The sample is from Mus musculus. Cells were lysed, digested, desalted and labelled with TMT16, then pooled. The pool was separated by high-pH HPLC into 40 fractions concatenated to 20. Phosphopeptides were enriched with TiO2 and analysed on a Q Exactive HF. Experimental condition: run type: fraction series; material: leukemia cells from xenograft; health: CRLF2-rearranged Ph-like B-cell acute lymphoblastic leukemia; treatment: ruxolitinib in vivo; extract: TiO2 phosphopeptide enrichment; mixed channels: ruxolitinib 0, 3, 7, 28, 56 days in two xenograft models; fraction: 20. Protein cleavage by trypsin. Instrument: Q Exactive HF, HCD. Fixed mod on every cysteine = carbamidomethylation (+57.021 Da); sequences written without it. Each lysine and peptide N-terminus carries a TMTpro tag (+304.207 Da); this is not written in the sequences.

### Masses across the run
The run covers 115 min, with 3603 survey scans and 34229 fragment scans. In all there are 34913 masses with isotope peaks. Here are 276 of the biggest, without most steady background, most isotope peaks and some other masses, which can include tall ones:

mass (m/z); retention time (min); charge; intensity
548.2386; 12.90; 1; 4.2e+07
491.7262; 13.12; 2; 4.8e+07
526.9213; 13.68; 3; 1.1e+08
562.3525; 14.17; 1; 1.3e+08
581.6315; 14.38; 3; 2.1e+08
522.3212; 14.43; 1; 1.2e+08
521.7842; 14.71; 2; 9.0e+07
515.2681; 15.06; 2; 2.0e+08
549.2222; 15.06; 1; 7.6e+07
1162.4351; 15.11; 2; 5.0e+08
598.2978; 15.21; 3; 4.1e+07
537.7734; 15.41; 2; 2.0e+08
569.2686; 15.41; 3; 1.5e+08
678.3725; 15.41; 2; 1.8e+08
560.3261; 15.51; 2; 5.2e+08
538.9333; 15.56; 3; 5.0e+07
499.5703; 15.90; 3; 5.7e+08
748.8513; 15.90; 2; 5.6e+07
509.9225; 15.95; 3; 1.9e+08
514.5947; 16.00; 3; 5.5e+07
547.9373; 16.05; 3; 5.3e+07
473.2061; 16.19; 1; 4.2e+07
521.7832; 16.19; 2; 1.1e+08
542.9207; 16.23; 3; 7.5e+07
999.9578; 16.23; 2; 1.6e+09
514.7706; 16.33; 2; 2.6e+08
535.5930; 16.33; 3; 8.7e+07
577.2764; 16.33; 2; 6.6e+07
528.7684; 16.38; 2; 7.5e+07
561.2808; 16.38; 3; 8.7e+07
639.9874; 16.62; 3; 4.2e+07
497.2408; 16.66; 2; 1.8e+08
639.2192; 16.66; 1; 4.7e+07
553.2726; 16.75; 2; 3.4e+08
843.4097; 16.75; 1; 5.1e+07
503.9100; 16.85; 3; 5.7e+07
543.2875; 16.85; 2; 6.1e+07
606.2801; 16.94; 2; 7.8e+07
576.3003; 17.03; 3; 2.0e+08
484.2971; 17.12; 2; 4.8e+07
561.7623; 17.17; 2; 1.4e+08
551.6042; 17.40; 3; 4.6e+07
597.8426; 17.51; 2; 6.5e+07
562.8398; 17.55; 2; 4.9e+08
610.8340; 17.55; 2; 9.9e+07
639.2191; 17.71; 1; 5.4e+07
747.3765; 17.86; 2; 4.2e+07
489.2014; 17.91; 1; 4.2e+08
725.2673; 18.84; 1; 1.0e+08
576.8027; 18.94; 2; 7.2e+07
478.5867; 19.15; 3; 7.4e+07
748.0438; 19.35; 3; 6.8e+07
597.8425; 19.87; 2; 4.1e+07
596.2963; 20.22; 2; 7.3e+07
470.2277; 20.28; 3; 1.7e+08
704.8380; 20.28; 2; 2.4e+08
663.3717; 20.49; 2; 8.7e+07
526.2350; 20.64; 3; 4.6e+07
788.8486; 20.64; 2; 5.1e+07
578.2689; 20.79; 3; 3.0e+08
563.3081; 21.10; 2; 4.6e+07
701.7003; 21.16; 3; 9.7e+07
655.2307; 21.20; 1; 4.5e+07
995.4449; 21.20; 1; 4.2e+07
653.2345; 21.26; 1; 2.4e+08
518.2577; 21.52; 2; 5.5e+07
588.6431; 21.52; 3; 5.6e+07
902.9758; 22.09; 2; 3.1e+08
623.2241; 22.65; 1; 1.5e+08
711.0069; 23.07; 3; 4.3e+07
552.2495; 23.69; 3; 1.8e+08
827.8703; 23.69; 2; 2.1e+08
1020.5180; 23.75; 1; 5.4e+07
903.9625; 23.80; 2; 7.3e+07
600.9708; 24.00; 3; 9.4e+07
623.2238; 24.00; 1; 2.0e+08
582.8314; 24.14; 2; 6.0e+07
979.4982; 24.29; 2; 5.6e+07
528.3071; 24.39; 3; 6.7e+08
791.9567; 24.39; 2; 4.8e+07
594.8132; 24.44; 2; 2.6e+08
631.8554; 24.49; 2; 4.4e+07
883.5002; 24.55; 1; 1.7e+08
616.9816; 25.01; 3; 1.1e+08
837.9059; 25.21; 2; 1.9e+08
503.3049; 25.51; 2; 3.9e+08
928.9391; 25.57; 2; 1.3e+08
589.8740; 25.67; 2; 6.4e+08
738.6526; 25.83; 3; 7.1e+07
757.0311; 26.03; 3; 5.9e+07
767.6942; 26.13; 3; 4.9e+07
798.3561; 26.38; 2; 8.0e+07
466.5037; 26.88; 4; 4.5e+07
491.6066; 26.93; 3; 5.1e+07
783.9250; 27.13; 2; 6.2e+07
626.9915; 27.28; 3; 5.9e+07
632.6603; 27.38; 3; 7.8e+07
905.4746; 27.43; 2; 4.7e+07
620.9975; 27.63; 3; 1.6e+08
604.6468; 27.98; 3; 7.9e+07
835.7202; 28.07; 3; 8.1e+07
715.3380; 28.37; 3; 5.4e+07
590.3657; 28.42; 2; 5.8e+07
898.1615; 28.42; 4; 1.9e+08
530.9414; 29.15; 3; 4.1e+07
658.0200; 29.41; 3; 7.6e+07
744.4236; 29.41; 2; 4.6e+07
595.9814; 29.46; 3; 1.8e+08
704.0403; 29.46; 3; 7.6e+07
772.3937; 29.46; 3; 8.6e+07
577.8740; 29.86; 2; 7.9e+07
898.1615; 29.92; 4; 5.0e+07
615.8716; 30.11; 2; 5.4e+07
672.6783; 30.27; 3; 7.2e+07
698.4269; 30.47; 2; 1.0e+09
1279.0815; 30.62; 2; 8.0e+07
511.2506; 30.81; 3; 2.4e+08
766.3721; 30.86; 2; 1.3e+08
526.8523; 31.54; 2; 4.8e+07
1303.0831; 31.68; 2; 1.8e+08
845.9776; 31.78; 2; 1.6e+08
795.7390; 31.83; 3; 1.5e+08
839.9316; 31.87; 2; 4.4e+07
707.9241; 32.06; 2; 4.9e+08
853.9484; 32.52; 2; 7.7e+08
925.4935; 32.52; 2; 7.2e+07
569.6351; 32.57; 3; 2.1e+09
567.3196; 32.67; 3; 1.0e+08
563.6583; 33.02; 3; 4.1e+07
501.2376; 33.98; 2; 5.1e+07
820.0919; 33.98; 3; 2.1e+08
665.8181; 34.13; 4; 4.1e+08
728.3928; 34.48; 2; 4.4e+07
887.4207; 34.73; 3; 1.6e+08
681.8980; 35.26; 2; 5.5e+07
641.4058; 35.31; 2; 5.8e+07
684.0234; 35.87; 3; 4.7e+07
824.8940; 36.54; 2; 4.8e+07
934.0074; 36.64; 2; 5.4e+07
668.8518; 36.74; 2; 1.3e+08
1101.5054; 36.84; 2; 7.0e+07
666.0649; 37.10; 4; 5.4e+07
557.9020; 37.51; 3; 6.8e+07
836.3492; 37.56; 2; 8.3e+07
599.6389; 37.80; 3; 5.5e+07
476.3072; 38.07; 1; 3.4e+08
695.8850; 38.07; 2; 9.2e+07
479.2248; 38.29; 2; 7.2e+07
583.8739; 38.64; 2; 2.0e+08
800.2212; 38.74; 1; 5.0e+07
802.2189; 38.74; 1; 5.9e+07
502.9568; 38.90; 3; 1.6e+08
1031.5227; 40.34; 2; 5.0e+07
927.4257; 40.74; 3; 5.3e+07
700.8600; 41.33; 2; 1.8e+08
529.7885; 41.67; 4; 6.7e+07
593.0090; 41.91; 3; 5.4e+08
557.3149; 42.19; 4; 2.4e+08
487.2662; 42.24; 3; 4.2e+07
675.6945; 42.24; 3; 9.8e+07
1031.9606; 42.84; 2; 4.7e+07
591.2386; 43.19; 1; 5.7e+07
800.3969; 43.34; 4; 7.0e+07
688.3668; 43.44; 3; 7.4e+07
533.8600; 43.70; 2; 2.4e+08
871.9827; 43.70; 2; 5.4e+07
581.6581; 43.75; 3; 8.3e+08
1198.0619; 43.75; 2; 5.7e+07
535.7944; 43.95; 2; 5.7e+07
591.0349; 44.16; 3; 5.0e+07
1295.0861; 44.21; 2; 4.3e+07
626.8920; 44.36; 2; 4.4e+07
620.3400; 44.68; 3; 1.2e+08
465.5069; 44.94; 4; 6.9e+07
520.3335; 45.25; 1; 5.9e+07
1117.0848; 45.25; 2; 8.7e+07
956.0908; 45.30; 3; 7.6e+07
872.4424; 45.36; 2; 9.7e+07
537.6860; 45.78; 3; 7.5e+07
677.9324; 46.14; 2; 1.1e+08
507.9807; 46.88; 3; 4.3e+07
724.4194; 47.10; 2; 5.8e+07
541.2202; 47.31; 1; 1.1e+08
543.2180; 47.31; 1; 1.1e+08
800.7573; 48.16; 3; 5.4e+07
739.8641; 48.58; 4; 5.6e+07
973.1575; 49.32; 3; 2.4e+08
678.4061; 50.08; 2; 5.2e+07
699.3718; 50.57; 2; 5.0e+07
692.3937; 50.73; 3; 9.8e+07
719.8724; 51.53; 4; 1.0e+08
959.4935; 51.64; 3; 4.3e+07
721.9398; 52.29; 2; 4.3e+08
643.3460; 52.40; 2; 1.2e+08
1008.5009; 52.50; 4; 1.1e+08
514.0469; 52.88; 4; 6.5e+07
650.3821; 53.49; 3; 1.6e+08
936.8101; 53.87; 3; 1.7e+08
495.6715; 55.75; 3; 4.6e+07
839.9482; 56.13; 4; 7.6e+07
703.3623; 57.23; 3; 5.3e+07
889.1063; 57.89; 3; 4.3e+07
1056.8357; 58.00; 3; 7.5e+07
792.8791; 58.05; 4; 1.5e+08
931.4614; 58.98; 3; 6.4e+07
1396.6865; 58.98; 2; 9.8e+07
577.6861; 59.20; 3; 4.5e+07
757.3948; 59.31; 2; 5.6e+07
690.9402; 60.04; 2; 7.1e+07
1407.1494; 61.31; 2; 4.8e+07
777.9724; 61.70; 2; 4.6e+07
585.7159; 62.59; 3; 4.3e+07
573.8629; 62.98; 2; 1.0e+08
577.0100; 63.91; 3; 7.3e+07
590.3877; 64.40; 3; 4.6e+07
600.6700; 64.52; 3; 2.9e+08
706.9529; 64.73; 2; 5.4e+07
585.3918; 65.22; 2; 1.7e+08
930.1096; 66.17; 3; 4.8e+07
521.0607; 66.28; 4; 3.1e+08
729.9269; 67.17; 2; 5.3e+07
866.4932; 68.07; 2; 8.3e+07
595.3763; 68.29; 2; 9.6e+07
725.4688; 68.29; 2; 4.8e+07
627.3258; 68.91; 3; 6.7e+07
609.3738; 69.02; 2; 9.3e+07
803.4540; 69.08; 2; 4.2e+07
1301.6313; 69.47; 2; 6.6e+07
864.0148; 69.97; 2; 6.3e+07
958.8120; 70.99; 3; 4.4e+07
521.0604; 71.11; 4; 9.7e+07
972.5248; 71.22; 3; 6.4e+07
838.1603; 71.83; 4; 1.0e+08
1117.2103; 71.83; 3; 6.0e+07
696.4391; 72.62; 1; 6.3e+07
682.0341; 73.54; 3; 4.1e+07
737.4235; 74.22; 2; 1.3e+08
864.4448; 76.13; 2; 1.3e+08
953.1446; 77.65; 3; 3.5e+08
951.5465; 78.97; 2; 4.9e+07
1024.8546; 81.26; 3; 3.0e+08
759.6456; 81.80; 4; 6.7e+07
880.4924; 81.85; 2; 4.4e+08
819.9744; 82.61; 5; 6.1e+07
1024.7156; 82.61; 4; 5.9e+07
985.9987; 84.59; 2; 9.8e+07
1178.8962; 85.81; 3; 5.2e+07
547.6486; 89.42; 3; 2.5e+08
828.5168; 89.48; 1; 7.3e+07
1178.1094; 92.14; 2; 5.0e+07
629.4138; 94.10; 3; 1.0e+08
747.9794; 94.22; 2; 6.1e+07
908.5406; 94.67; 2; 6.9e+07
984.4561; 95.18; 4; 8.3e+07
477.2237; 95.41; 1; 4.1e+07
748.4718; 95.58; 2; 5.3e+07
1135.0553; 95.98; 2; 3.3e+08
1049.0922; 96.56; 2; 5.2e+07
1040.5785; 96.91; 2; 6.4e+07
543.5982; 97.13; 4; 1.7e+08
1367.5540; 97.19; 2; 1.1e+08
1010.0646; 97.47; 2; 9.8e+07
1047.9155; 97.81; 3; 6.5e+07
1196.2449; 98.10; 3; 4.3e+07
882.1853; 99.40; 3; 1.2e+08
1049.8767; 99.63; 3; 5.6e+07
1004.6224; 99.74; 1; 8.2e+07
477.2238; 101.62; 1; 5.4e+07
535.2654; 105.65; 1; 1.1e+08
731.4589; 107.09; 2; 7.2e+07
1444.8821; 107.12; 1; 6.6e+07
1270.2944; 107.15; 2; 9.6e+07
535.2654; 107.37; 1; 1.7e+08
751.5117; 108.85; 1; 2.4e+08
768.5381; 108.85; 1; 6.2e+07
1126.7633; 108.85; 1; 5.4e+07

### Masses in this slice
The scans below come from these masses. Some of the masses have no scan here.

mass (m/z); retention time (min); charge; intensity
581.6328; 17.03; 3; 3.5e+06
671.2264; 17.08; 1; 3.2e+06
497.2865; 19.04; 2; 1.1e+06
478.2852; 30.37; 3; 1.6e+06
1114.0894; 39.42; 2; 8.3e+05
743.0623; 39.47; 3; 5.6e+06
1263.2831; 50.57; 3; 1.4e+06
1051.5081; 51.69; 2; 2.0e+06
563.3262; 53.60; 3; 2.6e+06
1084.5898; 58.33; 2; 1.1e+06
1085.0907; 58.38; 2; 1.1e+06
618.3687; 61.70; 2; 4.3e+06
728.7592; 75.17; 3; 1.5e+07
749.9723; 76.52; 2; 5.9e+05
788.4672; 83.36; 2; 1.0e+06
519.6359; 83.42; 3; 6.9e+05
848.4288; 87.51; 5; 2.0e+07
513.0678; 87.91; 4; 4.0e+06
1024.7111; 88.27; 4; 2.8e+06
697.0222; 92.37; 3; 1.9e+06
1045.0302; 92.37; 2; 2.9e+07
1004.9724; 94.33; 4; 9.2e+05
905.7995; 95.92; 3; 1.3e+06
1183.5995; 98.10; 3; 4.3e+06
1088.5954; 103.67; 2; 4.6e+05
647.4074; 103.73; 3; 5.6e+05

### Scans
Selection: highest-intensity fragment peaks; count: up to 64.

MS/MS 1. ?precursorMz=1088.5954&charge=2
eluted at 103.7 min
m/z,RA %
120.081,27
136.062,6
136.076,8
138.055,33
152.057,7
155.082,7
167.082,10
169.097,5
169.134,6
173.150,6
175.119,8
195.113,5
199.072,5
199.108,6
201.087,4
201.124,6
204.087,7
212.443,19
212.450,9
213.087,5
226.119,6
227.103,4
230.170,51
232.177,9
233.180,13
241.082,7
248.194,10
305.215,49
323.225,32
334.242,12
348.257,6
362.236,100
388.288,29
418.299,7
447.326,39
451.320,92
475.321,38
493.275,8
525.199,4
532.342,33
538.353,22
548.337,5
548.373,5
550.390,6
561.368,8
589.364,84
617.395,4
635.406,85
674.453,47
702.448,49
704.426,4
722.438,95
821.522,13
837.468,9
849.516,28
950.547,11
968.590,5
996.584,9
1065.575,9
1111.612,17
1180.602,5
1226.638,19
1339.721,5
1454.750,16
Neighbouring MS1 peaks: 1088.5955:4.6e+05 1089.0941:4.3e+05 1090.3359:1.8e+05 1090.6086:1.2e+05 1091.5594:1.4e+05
Ion assignments: 120.081 = Imm-F; 305.215 = cleaved tag; 334.242 = a1; 362.236 = b1; 447.326 = a2; 451.320 = y1; 475.321 = b2; 525.199 = int FFDD; 532.342 = b3; 538.353 = y2; 561.368 = a4; 589.364 = b4; 617.395 = y3-H2O; 635.406 = y3; 674.453 = a5; 702.448 = b5; 704.426 = y4-H2O; 722.438 = y4; 821.522 = a6; 837.468 = y5; 849.516 = b6; 950.547 = y6; 968.590 = a7; 996.584 = b7; 1065.575 = y7; 1111.612 = b8; 1180.602 = y8; 1226.638 = b9; 1339.721 = b10; 1454.750 = b11
Putative peptide: GIGGIFFDDLDSPSK (prob. 0.99)

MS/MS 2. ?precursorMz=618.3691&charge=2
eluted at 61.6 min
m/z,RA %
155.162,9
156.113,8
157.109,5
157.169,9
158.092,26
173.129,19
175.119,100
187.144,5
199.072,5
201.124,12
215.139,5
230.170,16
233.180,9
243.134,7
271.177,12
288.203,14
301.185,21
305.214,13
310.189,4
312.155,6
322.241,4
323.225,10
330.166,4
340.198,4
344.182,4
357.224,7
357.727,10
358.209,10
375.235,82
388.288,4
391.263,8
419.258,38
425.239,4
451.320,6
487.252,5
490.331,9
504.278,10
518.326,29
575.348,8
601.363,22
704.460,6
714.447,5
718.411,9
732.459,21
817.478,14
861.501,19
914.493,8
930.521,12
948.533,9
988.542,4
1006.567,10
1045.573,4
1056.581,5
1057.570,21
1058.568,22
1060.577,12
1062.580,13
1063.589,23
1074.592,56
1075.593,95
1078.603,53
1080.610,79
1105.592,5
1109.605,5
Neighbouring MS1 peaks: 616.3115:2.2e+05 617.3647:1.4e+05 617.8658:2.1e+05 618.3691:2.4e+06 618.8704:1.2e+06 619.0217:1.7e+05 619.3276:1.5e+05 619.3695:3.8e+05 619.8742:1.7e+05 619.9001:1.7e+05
Ion assignments: 157.109 = y1-H2O; 158.092 = y1-NH3; 173.129 = int VT-CO; 175.119 = y1; 187.144 = int TL-CO; 201.124 = int VT; 215.139 = int TL; 243.134 = int LE; 271.177 = y2-NH3; 288.203 = y2; 305.214 = cleaved tag; 312.155 = int LES-H2O; 330.166 = int LES; 344.182 = int TLE; 357.224 = y3-H2O; 358.209 = y3-NH3; 375.235 = y3; 391.263 = a1; 419.258 = b1; 487.252 = y4-NH3; 490.331 = a2; 504.278 = y4; 518.326 = b2; 601.363 = b3-H2O; 704.460 = a4; 714.447 = b4-H2O; 718.411 = y6; 732.459 = b4; 817.478 = y7; 861.501 = b5; 930.521 = b6-H2O; 948.533 = b6
Putative peptide: NVTLESLR (prob. 0.99)

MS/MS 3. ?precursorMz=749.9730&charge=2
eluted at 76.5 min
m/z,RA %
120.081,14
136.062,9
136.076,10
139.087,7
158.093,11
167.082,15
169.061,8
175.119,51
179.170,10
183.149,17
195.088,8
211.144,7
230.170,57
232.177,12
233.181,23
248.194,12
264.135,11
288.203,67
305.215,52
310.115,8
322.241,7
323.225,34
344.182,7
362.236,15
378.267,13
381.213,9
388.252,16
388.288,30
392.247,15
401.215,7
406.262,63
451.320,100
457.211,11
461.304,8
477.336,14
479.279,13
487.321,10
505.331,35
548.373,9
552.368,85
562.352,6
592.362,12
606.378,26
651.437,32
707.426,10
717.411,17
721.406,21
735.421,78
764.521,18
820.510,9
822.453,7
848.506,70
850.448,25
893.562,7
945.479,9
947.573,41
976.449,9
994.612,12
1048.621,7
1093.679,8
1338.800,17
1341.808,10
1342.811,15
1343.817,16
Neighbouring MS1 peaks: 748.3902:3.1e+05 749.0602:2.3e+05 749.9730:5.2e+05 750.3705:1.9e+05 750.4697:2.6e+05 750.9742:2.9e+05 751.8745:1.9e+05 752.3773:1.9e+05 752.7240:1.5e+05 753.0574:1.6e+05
Ion assignments: 305.215 = cleaved tag; 344.182 = int TEL; 378.267 = a1; 406.262 = b1; 451.320 = y1; 477.336 = a2; 487.321 = b2-H2O; 505.331 = b2; 552.368 = y2; 606.378 = b3; 651.437 = y3; 707.426 = a4; 717.411 = b4-H2O; 735.421 = b4; 764.521 = y4; 820.510 = a5; 848.506 = b5; 893.562 = y5; 947.573 = b6; 994.612 = y6; 1048.621 = b7; 1093.679 = y7
Putative peptide: TVTELVTK (prob. 0.99)

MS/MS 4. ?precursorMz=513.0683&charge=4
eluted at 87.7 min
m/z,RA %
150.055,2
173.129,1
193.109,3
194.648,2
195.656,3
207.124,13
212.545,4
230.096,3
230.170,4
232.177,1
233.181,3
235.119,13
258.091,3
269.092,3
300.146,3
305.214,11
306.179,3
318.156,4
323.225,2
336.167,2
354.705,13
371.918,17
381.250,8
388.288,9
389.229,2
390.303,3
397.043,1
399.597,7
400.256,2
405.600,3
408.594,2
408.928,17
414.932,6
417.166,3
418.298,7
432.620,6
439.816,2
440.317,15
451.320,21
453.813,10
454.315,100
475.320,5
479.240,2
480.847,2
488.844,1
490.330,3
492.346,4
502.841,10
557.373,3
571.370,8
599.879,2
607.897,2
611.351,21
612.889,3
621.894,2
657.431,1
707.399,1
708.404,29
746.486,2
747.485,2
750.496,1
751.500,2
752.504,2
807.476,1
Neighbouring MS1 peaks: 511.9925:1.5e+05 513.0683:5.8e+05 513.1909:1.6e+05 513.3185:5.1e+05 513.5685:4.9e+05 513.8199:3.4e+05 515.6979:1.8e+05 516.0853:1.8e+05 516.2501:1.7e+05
Ion assignments: 207.124 = int PH-CO; 230.096 = int PC-CO; 235.119 = int PH; 258.091 = int PC; 305.214 = cleaved tag; 306.179 = y2²⁺; 318.156 = int PHT-H2O; 336.167 = int PHT; 354.705 = y3²⁺; 381.250 = b5³⁺; 390.303 = a1; 414.932 = b6³⁺; 418.298 = b1; 451.320 = y1; 454.315 = b3²⁺; 475.320 = b2; 490.330 = int GK; 502.841 = b4²⁺; 571.370 = b5²⁺; 611.351 = y2; 612.889 = b6-H2O²⁺; 621.894 = b6²⁺; 708.404 = y3; 807.476 = y4
Putative peptide: IGKPHTVPCK (prob. 0.99)

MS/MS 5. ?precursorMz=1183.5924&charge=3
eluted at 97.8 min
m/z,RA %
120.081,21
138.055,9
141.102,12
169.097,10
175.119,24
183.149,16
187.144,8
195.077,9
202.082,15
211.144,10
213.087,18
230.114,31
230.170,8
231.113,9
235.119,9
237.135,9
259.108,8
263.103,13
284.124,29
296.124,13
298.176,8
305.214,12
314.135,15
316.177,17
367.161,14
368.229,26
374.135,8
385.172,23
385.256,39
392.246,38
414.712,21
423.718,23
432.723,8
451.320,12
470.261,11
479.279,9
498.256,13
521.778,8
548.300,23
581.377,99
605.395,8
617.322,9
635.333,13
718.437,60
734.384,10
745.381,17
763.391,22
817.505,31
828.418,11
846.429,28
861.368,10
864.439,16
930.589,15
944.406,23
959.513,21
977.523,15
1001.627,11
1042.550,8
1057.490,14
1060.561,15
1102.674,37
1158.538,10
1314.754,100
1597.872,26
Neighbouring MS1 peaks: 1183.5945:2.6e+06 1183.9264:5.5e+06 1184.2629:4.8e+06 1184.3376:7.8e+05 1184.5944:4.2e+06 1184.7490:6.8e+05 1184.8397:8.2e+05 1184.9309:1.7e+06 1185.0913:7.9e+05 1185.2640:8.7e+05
Ion assignments: 120.081 = Imm-F; 141.102 = int AP-CO; 169.097 = int AP; 175.119 = y1; 183.149 = int PI-CO; 202.082 = int SN; 211.144 = int PI; 213.087 = int DP; 230.114 = int QT; 235.119 = int HP; 237.135 = int VH; 263.103 = int FD; 284.124 = int PAD; 296.124 = int PDT-H2O; 305.214 = cleaved tag; 314.135 = int PDT; 368.229 = y3-NH3; 385.172 = int PDTA; 385.256 = y3; 392.246 = b1; 479.279 = b2; 498.256 = int PDTAI; 548.300 = b3-H3PO4; 581.377 = y5; 635.333 = b4-H3PO4; 718.437 = y6; 763.391 = b5-H3PO4; 817.505 = y7; 861.368 = b5; 864.439 = b6-H3PO4; 930.589 = y8; 944.406 = b6-H2O; 977.523 = b7-H3PO4; 1001.627 = y9; 1057.490 = b7-H2O; 1102.674 = y10; 1158.538 = b8-H2O; 1314.754 = y12; 1597.872 = y15
Putative peptide: SSS[+79.9663]SQTLTQFDSNIAPADPDTAIVHPVPIR (prob. 0.60) or SSSS[+79.9663]QTLTQFDSNIAPADPDTAIVHPVPIR (prob. 0.40)
Too few site-determining ions to place the modification firmly.

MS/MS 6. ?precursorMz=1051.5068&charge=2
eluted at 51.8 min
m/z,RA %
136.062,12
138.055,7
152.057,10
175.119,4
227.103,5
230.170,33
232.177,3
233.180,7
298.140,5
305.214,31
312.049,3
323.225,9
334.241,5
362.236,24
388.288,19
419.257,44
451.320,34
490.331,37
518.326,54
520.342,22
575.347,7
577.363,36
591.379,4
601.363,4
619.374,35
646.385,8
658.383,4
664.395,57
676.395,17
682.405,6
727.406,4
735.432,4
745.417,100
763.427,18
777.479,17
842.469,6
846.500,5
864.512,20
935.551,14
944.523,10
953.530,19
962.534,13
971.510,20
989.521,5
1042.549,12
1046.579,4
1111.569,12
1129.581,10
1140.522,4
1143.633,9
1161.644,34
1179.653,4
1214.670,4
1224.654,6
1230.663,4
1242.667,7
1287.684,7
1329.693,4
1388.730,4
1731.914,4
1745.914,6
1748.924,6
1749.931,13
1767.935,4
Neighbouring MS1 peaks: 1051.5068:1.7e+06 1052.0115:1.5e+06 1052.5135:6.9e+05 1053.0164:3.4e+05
Ion assignments: 227.103 = int PE; 298.140 = int PEA; 305.214 = cleaved tag; 334.241 = a1; 362.236 = b1; 419.257 = b2; 451.320 = y1; 490.331 = a3; 518.326 = b3; 520.342 = y2-H3PO4; 577.363 = y3-H3PO4; 591.379 = a4; 601.363 = b4-H2O; 619.374 = b4; 658.383 = b5-H2O; 664.395 = y4-H3PO4; 676.395 = b5; 745.417 = b6-H3PO4; 777.479 = y5-H3PO4; 842.469 = b7-H3PO4; 864.512 = y6-H3PO4; 935.551 = y7-H3PO4; 971.510 = b8-H3PO4; 1042.549 = b9-H3PO4; 1129.581 = b10-H3PO4; 1140.522 = b9; 1161.644 = y9-H3PO4; 1242.667 = b11-H3PO4; 1329.693 = b12-H3PO4
Putative peptide: GGVTGS[+79.9663]PEASISGS[+79.9663]K (prob. 0.99)

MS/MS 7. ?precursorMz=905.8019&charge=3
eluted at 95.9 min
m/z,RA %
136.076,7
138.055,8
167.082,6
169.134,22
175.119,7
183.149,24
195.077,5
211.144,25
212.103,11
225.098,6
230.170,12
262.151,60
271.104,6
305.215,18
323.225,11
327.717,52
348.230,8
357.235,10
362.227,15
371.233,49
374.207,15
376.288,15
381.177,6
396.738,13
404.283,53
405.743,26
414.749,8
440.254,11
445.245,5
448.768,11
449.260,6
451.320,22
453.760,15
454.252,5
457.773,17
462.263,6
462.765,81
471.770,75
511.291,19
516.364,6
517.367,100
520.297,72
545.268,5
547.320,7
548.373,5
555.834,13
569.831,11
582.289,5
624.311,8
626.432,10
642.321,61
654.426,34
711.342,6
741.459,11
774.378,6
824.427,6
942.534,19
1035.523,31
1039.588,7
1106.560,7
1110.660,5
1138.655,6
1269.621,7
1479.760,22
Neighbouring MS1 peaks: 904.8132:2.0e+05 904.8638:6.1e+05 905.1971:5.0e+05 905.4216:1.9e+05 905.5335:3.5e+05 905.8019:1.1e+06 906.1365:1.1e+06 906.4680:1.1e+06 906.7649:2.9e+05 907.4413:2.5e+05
Ion assignments: 136.076 = Imm-Y; 175.119 = y1; 183.149 = int PL-CO; 211.144 = int PL; 212.103 = int NP; 225.098 = int HS; 262.151 = y2; 305.215 = cleaved tag; 327.717 = b3²⁺; 362.227 = b4-H2O²⁺; 371.233 = b4²⁺; 374.207 = int PLY; 376.288 = a1; 381.177 = int PPAD; 404.283 = b1; 405.743 = b5-H2O²⁺; 414.749 = b5²⁺; 445.245 = int PLYA; 462.765 = b6-H2O²⁺; 471.770 = b6²⁺; 511.291 = b7-H2O²⁺; 517.367 = b2; 520.297 = b7²⁺; 545.268 = y5; 569.831 = b8²⁺; 624.311 = y6-H2O; 626.432 = a3; 642.321 = y6; 654.426 = b3; 711.342 = y7-H3PO4; 741.459 = b4; 824.427 = y8-H3PO4; 942.534 = b6; 1035.523 = y10-H3PO4; 1039.588 = b7; 1106.560 = y11-H3PO4; 1110.660 = a8; 1138.655 = b8; 1269.621 = y12-H3PO4; 1479.760 = y14-H3PO4
Putative peptide: VLHSSNPVPLYAPNLS[+79.9663]PPADSR (prob. 0.99)

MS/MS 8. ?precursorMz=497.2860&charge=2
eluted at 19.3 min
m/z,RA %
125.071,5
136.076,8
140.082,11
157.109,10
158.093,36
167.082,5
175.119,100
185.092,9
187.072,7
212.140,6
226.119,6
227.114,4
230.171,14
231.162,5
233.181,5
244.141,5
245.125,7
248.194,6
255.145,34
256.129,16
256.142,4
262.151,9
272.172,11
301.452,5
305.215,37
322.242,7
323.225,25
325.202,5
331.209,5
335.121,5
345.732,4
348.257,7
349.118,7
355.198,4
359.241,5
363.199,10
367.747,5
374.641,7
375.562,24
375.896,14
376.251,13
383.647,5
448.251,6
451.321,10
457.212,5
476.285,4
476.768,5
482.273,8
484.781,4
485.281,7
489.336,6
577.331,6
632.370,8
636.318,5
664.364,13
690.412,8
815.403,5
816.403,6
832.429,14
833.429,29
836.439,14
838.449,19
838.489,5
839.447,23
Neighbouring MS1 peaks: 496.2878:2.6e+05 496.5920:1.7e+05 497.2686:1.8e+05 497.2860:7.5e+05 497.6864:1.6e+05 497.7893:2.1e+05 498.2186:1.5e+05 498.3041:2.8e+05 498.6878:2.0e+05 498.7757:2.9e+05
Ion assignments: 157.109 = y1-H2O; 158.093 = y1-NH3; 175.119 = y1; 305.215 = cleaved tag; 348.257 = a1; 376.251 = b1; 489.336 = b2; 690.412 = b5
Putative peptide: ALSGGER (prob. 0.90)

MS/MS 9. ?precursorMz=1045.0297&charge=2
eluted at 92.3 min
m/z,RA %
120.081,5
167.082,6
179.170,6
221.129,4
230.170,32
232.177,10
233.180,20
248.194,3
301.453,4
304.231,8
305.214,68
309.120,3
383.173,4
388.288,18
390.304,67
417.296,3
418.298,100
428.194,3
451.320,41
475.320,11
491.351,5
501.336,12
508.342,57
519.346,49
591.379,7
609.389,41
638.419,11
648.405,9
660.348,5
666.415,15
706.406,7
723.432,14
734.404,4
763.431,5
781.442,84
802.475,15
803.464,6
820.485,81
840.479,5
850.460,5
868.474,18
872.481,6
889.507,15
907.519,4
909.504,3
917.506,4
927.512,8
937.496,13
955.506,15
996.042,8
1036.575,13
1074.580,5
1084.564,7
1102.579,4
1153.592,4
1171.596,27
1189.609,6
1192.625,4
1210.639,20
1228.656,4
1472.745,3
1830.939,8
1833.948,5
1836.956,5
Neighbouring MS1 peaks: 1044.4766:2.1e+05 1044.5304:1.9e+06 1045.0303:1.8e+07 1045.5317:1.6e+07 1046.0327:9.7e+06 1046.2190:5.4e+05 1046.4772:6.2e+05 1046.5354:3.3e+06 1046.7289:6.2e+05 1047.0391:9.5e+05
Ion assignments: 120.081 = Imm-F; 305.214 = cleaved tag; 390.304 = a1; 418.298 = b1; 451.320 = y1; 491.351 = a2; 501.336 = b2-H2O; 508.342 = y2; 519.346 = b2; 591.379 = y3-H2O; 609.389 = y3; 638.419 = a3; 648.405 = b3-H2O; 666.415 = b3; 706.406 = y4-NH3; 723.432 = y4; 763.431 = b4-H2O; 781.442 = b4; 802.475 = y5-H2O; 803.464 = y5-NH3; 820.485 = y5; 840.479 = a5; 850.460 = b5-H2O; 868.474 = b5; 889.507 = y6-H3PO4; 927.512 = a6; 937.496 = b6-H2O; 955.506 = b6; 996.042 = precursor-H3PO4²⁺; 1036.575 = y7-H3PO4; 1074.580 = a7; 1084.564 = b7-H2O; 1102.579 = b7; 1171.596 = b8-H3PO4; 1210.639 = y9-H3PO4; 1472.745 = y11-H3PO4
Putative peptide: LTFDSSFS[+79.9663]PNTGK (prob. 0.99)

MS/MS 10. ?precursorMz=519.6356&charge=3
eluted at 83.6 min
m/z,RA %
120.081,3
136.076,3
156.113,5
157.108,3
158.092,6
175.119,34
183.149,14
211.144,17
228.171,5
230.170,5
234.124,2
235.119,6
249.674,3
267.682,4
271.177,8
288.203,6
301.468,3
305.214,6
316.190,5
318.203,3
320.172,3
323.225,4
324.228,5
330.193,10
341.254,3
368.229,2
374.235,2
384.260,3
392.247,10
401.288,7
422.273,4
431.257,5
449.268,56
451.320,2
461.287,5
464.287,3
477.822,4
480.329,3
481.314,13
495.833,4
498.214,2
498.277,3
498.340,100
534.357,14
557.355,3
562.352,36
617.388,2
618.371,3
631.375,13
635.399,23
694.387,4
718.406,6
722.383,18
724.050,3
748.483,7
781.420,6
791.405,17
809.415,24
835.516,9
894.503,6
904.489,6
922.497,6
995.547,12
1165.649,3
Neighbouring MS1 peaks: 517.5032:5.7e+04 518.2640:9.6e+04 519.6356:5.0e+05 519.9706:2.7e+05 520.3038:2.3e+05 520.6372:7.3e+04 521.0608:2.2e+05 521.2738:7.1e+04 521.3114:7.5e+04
Ion assignments: 157.108 = y1-H2O; 158.092 = y1-NH3; 175.119 = y1; 183.149 = int PL-CO; 211.144 = int PL; 235.119 = int HP; 249.674 = y4²⁺; 271.177 = y2-NH3; 288.203 = y2; 305.214 = cleaved tag; 318.203 = y5²⁺; 324.228 = int PLL; 384.260 = y3-NH3; 392.247 = b1; 401.288 = y3; 431.257 = b2-H2O; 449.268 = b2; 461.287 = int LHPL; 480.329 = y4-H2O; 481.314 = y4-NH3; 498.214 = int CSLH; 498.277 = y8²⁺; 498.340 = y4; 534.357 = a3; 562.352 = b3; 618.371 = y5-NH3; 635.399 = y5; 694.387 = a4; 722.383 = b4; 748.483 = y6; 781.420 = a5; 791.405 = b5-H2O; 809.415 = b5; 835.516 = y7; 894.503 = a6; 904.489 = b6-H2O; 922.497 = b6; 995.547 = y8; 1165.649 = y10
Putative peptide: SGICSLHPLLR (prob. 0.99)

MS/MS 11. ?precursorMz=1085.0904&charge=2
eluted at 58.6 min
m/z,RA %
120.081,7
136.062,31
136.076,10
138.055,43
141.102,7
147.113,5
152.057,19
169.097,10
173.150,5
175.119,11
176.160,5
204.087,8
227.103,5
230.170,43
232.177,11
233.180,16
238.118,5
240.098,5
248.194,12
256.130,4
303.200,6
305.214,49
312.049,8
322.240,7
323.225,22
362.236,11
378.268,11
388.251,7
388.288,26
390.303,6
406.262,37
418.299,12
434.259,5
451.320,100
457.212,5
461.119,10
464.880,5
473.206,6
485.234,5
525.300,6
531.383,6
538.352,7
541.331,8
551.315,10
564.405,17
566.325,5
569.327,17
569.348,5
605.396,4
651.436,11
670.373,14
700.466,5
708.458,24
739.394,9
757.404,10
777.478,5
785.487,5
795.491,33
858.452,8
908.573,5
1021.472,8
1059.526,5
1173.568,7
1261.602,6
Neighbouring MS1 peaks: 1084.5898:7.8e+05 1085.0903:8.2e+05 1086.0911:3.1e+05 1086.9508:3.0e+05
Ion assignments: 136.076 = Imm-Y; 305.214 = cleaved tag; 378.268 = a1; 406.262 = b1; 451.320 = y1; 541.331 = a2; 551.315 = b2-H2O; 564.405 = y2; 569.327 = b2; 651.436 = y3; 670.373 = b3; 708.458 = y4; 739.394 = b4-H2O; 757.404 = b4; 777.478 = y5-H2O; 795.491 = y5; 858.452 = b5; 908.573 = y6; 1059.526 = b7; 1173.568 = b8
Putative peptide: TYTSTSNNSISGSLK at M+1 (prob. 0.99)

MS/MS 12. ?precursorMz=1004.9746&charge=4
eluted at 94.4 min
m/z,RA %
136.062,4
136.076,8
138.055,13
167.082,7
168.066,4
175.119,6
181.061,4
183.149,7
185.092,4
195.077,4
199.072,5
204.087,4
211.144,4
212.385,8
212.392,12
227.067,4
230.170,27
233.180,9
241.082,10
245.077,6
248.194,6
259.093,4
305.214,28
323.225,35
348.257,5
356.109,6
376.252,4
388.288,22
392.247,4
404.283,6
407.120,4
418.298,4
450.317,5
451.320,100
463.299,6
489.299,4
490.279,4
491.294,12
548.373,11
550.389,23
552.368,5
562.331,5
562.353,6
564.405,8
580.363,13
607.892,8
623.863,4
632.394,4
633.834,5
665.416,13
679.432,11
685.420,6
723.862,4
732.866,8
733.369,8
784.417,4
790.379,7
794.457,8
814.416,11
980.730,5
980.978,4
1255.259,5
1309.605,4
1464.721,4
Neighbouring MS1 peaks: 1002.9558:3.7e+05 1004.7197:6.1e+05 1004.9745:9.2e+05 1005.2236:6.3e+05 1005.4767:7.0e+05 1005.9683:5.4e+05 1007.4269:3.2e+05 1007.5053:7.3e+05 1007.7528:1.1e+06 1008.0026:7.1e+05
Ion assignments: 305.214 = cleaved tag; 451.320 = y1; 463.299 = a1; 490.279 = y5²⁺; 491.294 = b1; 562.331 = b2; 562.353 = y2-H2O; 580.363 = y2; 623.863 = b5²⁺; 633.834 = y8²⁺; 732.866 = y10-H3PO4²⁺; 733.369 = y10-H3PO4²⁺ isotope; 790.379 = y11-H3PO4²⁺; 814.416 = b4; 1464.721 = y10-H3PO4
Putative peptide: WAHDKFSGEEGEIEDDES[+79.9663]GTENREEK at M+1 (prob. 0.80) or WAHDKFSGEEGEIEDDESGT[+79.9663]ENREEK at M+1 (prob. 0.10)
Too few site-determining ions to place the modification firmly.

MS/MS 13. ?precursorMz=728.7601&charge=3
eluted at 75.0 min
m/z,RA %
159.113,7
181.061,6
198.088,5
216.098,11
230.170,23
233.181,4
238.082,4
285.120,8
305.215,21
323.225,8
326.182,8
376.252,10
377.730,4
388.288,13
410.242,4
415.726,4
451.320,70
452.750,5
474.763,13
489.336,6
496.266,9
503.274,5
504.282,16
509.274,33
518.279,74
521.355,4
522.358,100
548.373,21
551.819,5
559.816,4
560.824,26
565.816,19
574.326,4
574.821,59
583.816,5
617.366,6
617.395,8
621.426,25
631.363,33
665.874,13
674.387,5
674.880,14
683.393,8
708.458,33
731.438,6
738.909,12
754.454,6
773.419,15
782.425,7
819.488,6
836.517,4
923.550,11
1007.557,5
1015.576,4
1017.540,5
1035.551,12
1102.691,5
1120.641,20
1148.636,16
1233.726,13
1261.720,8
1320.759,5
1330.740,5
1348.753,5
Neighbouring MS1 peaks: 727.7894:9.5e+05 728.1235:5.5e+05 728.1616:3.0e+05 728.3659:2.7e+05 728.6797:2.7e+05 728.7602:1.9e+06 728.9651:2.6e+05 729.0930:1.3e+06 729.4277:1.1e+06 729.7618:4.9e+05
Ion assignments: 198.088 = int NT-H2O; 216.098 = int NT; 305.215 = cleaved tag; 415.726 = b5-NH3²⁺; 451.320 = y1; 474.763 = b6²⁺; 509.274 = b7-H2O²⁺; 518.279 = b7²⁺; 522.358 = y2; 565.816 = b8-H2O²⁺; 574.821 = b8²⁺; 621.426 = y3; 631.363 = b9²⁺; 665.874 = b10-H2O²⁺; 674.880 = b10²⁺; 708.458 = y4; 738.909 = b11²⁺; 773.419 = b12-H2O²⁺; 782.425 = b12²⁺; 819.488 = y5-NH3; 836.517 = y5; 923.550 = y6; 1007.557 = a7; 1017.540 = b7-H2O; 1035.551 = b7; 1120.641 = a8; 1148.636 = b8; 1233.726 = a9; 1261.720 = b9; 1320.759 = a10; 1330.740 = b10-H2O; 1348.753 = b10
Putative peptide: RGNNTTSLLSQSVAK (prob. 0.99)

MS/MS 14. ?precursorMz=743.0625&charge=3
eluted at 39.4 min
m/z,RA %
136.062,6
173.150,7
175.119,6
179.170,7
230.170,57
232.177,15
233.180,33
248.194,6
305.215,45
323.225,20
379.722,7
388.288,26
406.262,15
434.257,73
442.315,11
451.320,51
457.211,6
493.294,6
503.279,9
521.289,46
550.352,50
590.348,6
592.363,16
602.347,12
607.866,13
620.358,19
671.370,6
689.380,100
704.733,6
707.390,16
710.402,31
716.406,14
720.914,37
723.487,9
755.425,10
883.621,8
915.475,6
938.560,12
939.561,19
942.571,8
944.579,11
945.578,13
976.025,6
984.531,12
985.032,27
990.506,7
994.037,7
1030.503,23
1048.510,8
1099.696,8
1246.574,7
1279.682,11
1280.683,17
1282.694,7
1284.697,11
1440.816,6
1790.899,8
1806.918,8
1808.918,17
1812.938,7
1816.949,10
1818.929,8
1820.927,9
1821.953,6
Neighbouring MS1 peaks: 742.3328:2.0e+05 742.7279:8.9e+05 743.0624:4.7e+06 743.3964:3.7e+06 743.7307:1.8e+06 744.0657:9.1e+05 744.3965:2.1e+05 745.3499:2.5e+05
Ion assignments: 305.215 = cleaved tag; 406.262 = a1; 434.257 = b1; 442.315 = y2²⁺; 451.320 = y1; 493.294 = a2; 503.279 = b2-H2O; 521.289 = b2; 550.352 = y4²⁺; 592.363 = a3; 602.347 = b3-H2O; 607.866 = y5²⁺; 620.358 = b3; 689.380 = b4-H3PO4; 710.402 = precursor-H3PO4³⁺; 720.914 = y7²⁺; 755.425 = y8-H3PO4²⁺; 883.621 = y2; 915.475 = b6-H3PO4; 990.506 = int PEDSEK; 1030.503 = b7-H3PO4; 1099.696 = y4; 1246.574 = b9-H3PO4; 1440.816 = y7
Putative peptide: ESVS[+79.9663]PEDSEKK (prob. 0.99)

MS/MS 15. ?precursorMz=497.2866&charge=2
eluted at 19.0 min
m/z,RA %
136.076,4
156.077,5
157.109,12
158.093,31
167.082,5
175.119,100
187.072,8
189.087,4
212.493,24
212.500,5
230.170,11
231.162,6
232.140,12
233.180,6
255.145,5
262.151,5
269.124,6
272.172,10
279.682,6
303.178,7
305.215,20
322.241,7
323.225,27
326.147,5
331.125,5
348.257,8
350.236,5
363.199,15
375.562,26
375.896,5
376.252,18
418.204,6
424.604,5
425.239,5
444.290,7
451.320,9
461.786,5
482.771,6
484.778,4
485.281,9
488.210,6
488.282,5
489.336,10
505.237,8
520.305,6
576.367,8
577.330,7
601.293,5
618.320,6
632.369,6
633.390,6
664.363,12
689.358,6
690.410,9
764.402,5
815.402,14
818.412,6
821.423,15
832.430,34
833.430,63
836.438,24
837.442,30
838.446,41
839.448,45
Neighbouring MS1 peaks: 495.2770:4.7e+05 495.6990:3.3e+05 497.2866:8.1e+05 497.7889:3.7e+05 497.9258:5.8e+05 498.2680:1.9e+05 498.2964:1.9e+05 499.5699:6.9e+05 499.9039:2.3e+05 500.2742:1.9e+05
Same precursor as scan 8 and at about the same time. The peaks in common include scan 8's b1, b2, b5 and y1.
Ion assignments: 157.109 = y1-H2O; 158.093 = y1-NH3; 175.119 = y1; 305.215 = cleaved tag; 331.125 = int SGGE; 348.257 = a1; 376.252 = b1; 418.204 = y4; 488.210 = y5-NH3; 488.282 = precursor-H2O²⁺; 489.336 = b2; 505.237 = y5; 576.367 = b3; 601.293 = y6-NH3; 618.320 = y6; 633.390 = b4; 690.410 = b5
Putative peptide: ALSGGER (prob. 0.99)

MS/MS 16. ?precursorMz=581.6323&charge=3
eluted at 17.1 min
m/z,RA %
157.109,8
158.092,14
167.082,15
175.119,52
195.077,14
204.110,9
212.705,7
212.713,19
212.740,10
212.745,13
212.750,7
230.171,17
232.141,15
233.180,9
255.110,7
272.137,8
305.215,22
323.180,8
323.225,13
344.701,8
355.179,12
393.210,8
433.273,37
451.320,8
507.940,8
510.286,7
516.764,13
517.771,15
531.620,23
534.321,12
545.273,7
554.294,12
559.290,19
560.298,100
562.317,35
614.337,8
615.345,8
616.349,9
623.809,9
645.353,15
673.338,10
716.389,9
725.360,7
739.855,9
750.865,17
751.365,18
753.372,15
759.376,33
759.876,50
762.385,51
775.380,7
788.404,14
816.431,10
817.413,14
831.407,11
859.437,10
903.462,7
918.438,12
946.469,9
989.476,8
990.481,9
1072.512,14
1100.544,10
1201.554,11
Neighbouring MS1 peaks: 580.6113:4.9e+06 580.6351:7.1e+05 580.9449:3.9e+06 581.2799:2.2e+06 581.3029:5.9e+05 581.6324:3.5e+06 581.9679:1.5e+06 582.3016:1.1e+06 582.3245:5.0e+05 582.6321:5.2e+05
Ion assignments: 157.109 = y1-H2O; 158.092 = y1-NH3; 175.119 = y1; 232.141 = y2; 305.215 = cleaved tag; 433.273 = b1; 517.771 = y10²⁺; 534.321 = a2; 560.298 = precursor-CH4SO³⁺; 562.317 = b2; 614.337 = y5-NH3; 645.353 = b3-CH4SO; 716.389 = b4-CH4SO; 762.385 = b4-H2O; 788.404 = y7-NH3; 859.437 = y8-NH3; 946.469 = y9-NH3
Putative peptide: QEM[+15.9949]ASASSSQR[+28.0313]GR (prob. 0.35) or none of these (prob. 0.65)

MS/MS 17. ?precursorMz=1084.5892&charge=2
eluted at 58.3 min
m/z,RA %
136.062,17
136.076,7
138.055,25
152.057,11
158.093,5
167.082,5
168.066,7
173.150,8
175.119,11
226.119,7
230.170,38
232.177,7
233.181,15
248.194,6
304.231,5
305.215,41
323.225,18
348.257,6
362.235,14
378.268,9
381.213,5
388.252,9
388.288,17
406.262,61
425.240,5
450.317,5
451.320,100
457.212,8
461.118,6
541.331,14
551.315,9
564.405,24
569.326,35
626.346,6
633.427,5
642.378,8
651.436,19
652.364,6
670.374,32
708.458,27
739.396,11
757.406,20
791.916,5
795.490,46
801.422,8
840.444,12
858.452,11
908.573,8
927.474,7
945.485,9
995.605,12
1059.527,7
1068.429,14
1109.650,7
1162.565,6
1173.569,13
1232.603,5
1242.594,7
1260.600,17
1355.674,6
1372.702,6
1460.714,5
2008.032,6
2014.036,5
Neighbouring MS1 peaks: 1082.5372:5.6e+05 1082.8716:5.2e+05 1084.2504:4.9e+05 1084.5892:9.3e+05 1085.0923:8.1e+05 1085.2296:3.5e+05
Ion assignments: 136.076 = Imm-Y; 305.215 = cleaved tag; 378.268 = a1; 406.262 = b1; 451.320 = y1; 541.331 = a2; 551.315 = b2-H2O; 564.405 = y2; 569.326 = b2; 633.427 = y3-H2O; 642.378 = a3; 651.436 = y3; 652.364 = b3-H2O; 670.374 = b3; 708.458 = y4; 739.396 = b4-H2O; 757.406 = b4; 791.916 = y13-NH3²⁺; 795.490 = y5; 840.444 = b5-H2O; 858.452 = b5; 908.573 = y6; 927.474 = b6-H2O; 945.485 = b6; 995.605 = y7; 1059.527 = b7; 1109.650 = y8; 1173.569 = b8; 1232.603 = a9; 1242.594 = b9-H2O; 1260.600 = b9; 1355.674 = b10-H2O; 1460.714 = b11
Putative peptide: TYTSTSNNSISGSLK (prob. 0.99)

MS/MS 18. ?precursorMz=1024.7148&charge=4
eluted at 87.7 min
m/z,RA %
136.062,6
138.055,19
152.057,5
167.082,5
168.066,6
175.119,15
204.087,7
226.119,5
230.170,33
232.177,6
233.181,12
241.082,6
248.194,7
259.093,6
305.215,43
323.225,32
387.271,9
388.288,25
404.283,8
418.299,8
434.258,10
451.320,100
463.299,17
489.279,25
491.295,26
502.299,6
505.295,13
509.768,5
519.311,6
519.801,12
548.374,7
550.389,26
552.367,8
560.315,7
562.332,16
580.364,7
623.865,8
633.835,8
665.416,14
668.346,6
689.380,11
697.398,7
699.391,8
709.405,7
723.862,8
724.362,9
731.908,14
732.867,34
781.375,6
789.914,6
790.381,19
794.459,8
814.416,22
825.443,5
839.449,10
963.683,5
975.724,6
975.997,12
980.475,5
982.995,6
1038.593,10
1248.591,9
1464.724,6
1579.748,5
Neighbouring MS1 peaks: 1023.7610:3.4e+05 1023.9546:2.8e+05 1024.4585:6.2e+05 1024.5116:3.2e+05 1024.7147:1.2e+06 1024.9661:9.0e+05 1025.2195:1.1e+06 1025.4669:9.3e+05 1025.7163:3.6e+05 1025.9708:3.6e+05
Ion assignments: 305.215 = cleaved tag; 451.320 = y1; 463.299 = a1; 491.295 = b1; 562.332 = b2; 580.364 = y2; 623.865 = b5²⁺; 633.835 = y8²⁺; 668.346 = y9-H3PO4²⁺; 697.398 = b6²⁺; 699.391 = b3; 709.405 = y3; 731.908 = b7-H3PO4²⁺; 732.867 = y10-H3PO4²⁺; 790.381 = y11-H3PO4²⁺; 814.416 = b4; 1464.724 = y10-H3PO4; 1579.748 = y11-H3PO4
Putative peptide: WAHDKFS[+79.9663]GEEGEIEDDES[+79.9663]GTENREEK (prob. 0.90) or WAHDKFS[+79.9663]GEEGEIEDDESGT[+79.9663]ENREEK (prob. 0.10)
Too few site-determining ions to place the modification firmly.

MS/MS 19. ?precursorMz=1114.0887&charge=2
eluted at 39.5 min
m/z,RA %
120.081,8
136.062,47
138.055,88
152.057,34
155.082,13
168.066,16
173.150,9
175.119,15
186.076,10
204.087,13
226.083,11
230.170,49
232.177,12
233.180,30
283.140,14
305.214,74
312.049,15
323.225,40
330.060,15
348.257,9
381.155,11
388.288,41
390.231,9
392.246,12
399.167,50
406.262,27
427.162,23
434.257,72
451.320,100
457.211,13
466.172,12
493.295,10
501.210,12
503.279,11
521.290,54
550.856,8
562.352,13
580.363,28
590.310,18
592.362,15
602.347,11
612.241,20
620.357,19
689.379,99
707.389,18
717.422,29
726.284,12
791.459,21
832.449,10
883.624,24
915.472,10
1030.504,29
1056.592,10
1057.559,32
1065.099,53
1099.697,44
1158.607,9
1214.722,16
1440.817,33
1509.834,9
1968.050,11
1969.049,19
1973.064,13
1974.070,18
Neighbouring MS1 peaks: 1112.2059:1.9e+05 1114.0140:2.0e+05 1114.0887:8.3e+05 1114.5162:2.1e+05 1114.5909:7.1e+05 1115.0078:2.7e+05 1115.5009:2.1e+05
Same neutral mass as scan 14, at another charge and at about the same time. Shared peaks include scan 14's b1, b2, b3, y1, y2, y4 and y7.
Ion assignments: 305.214 = cleaved tag; 406.262 = a1; 434.257 = b1; 451.320 = y1; 493.295 = a2; 503.279 = b2-H2O; 521.290 = b2; 592.362 = a3; 602.347 = b3-H2O; 620.357 = b3; 689.379 = b4-H3PO4; 883.624 = y2; 915.472 = b6-H3PO4; 1030.504 = b7-H3PO4; 1065.099 = precursor-H3PO4²⁺; 1099.697 = y4; 1214.722 = y5; 1440.817 = y7; 1509.834 = y8-H3PO4
Putative peptide: ESVS[+79.9663]PEDSEKK (prob. 0.99)

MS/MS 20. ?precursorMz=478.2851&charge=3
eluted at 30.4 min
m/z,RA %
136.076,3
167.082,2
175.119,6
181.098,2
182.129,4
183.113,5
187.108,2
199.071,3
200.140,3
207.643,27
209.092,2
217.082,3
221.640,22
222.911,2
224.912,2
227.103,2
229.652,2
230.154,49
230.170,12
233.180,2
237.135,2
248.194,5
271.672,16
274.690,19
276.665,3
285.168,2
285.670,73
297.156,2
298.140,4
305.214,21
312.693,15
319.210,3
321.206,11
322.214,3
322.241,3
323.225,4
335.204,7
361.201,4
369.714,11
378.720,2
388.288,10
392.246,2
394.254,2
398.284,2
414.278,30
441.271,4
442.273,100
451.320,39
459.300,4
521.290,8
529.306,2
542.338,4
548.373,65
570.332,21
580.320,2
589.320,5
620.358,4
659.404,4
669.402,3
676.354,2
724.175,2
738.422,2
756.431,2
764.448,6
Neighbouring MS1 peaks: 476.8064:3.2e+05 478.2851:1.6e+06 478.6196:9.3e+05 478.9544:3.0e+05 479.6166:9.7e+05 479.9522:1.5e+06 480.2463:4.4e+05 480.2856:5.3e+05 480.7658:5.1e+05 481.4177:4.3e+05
Ion assignments: 187.108 = int VS; 199.071 = int SE-H2O; 209.092 = int EP-H2O; 217.082 = int SE; 221.640 = b1²⁺; 227.103 = int EP; 274.690 = y2²⁺; 276.665 = b2-H2O²⁺; 285.670 = b2²⁺; 305.214 = cleaved tag; 335.204 = b3²⁺; 369.714 = b4-H2O²⁺; 378.720 = b4²⁺; 414.278 = a1; 442.273 = b1; 451.320 = y1; 542.338 = a2; 548.373 = y2; 570.332 = b2; 659.404 = y3-H2O; 669.402 = b3; 738.422 = b4-H2O; 756.431 = b4; 764.448 = y4
Putative peptide: HQVSEPK (prob. 0.98)

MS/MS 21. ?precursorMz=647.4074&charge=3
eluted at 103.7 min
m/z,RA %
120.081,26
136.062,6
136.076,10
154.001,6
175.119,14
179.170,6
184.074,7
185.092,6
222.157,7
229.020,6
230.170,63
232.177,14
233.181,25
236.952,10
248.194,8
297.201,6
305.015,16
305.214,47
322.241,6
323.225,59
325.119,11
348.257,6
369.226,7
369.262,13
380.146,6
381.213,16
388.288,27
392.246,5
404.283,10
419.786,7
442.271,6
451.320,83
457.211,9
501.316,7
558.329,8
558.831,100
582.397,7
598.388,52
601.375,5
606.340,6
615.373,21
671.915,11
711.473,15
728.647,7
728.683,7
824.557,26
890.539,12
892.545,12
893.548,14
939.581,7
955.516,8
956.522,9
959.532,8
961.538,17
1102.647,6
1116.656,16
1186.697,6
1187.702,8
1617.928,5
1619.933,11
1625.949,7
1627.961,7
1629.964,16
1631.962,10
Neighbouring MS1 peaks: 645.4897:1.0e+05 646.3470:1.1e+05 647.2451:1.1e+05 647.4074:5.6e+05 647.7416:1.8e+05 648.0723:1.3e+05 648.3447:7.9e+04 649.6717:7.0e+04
Ion assignments: 120.081 = Imm-F; 136.076 = Imm-Y; 305.214 = cleaved tag; 369.262 = b1²⁺; 380.146 = int TYD; 419.786 = b2²⁺; 451.320 = y1; 501.316 = b3²⁺; 558.831 = b4²⁺; 598.388 = y2; 615.373 = b5²⁺; 671.915 = b6²⁺; 711.473 = y3; 824.557 = y4; 939.581 = y5; 1102.647 = y6; 1116.656 = b4
Putative peptide: KTYDLLFK (prob. 0.99)

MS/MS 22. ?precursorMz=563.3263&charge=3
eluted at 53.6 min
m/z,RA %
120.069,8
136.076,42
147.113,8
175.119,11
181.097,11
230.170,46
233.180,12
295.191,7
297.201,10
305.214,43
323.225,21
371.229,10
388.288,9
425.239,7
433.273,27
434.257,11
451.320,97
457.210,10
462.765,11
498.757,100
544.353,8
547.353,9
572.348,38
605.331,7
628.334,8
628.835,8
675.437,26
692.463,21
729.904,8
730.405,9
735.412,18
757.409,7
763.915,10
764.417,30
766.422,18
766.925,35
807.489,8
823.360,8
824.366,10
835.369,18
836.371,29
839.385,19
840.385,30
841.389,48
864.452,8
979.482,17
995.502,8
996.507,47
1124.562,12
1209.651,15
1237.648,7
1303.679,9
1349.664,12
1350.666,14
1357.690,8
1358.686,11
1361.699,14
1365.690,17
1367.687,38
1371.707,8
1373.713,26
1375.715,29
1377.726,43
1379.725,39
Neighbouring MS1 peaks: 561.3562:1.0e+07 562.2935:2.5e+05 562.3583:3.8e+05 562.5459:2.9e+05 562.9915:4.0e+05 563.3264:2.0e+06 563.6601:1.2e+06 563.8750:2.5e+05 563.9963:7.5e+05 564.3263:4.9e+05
Ion assignments: 136.076 = Imm-Y; 295.191 = b2²⁺; 305.214 = cleaved tag; 433.273 = b1; 451.320 = y1; 498.757 = b5²⁺; 572.348 = b2-NH3; 675.437 = y3-NH3; 692.463 = y3; 735.412 = b3-NH3; 807.489 = y4; 864.452 = b4-NH3; 979.482 = b5-NH3; 996.507 = b5; 1124.562 = b6; 1209.651 = a7; 1237.648 = b7
Putative peptide: QRYEDQLK (prob. 0.99)

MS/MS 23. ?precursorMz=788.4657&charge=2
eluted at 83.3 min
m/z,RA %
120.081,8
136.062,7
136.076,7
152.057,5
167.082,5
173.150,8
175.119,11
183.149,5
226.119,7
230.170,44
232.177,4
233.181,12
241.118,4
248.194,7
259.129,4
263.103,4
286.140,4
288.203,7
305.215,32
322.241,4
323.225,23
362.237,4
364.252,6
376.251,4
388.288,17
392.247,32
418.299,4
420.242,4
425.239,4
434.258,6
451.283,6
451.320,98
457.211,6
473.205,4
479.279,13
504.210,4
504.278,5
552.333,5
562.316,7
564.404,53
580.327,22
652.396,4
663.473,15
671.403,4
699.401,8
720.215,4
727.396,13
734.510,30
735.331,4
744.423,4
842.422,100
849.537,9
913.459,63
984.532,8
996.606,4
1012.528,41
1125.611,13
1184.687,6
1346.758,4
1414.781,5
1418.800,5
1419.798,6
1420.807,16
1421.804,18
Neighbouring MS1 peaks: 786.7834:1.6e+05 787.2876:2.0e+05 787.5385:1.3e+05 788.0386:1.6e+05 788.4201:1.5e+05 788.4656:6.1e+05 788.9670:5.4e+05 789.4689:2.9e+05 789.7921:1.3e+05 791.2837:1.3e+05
Ion assignments: 120.081 = Imm-F; 263.103 = int FD; 286.140 = int DAV; 305.215 = cleaved tag; 364.252 = a1; 392.247 = b1; 451.283 = a2; 451.320 = y1; 479.279 = b2; 552.333 = a3; 562.316 = b3-H2O; 564.404 = y2; 580.327 = b3; 663.473 = y3; 699.401 = a4; 727.396 = b4; 734.510 = y4; 842.422 = b5; 849.537 = y5; 913.459 = b6; 984.532 = a7; 996.606 = y6; 1012.528 = b7; 1125.611 = b8; 1184.687 = y8
Putative peptide: SSTFDAVLK (prob. 0.99)

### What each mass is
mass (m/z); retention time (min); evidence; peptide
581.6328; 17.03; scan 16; QEM[+15.9949]ASASSSQR[+28.0313]GR (only a guess)
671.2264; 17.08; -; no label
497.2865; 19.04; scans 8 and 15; ALSGGER
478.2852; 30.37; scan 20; HQVSEPK
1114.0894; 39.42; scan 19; ESVS[+79.9663]PEDSEKK
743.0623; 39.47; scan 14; ESVS[+79.9663]PEDSEKK
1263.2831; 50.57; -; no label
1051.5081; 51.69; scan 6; GGVTGS[+79.9663]PEASISGS[+79.9663]K
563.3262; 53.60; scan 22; QRYEDQLK
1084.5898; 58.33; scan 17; TYTSTSNNSISGSLK
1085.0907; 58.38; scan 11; TYTSTSNNSISGSLK at M+1
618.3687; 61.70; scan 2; NVTLESLR
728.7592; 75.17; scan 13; RGNNTTSLLSQSVAK
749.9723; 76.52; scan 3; TVTELVTK
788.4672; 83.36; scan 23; SSTFDAVLK
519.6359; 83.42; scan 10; SGICSLHPLLR
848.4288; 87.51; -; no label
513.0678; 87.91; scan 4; IGKPHTVPCK
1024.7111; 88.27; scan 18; WAHDKFS[+79.9663]GEEGEIEDDES[+79.9663]GTENREEK (site uncertain)
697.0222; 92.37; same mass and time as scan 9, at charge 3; LTFDSSFS[+79.9663]PNTGK
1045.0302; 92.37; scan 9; LTFDSSFS[+79.9663]PNTGK
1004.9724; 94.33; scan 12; WAHDKFSGEEGEIEDDES[+79.9663]GTENREEK at M+1 (site uncertain)
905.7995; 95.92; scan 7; VLHSSNPVPLYAPNLS[+79.9663]PPADSR
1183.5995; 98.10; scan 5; SSS[+79.9663]SQTLTQFDSNIAPADPDTAIVHPVPIR (site uncertain)
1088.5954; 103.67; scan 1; GIGGIFFDDLDSPSK
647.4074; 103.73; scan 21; KTYDLLFK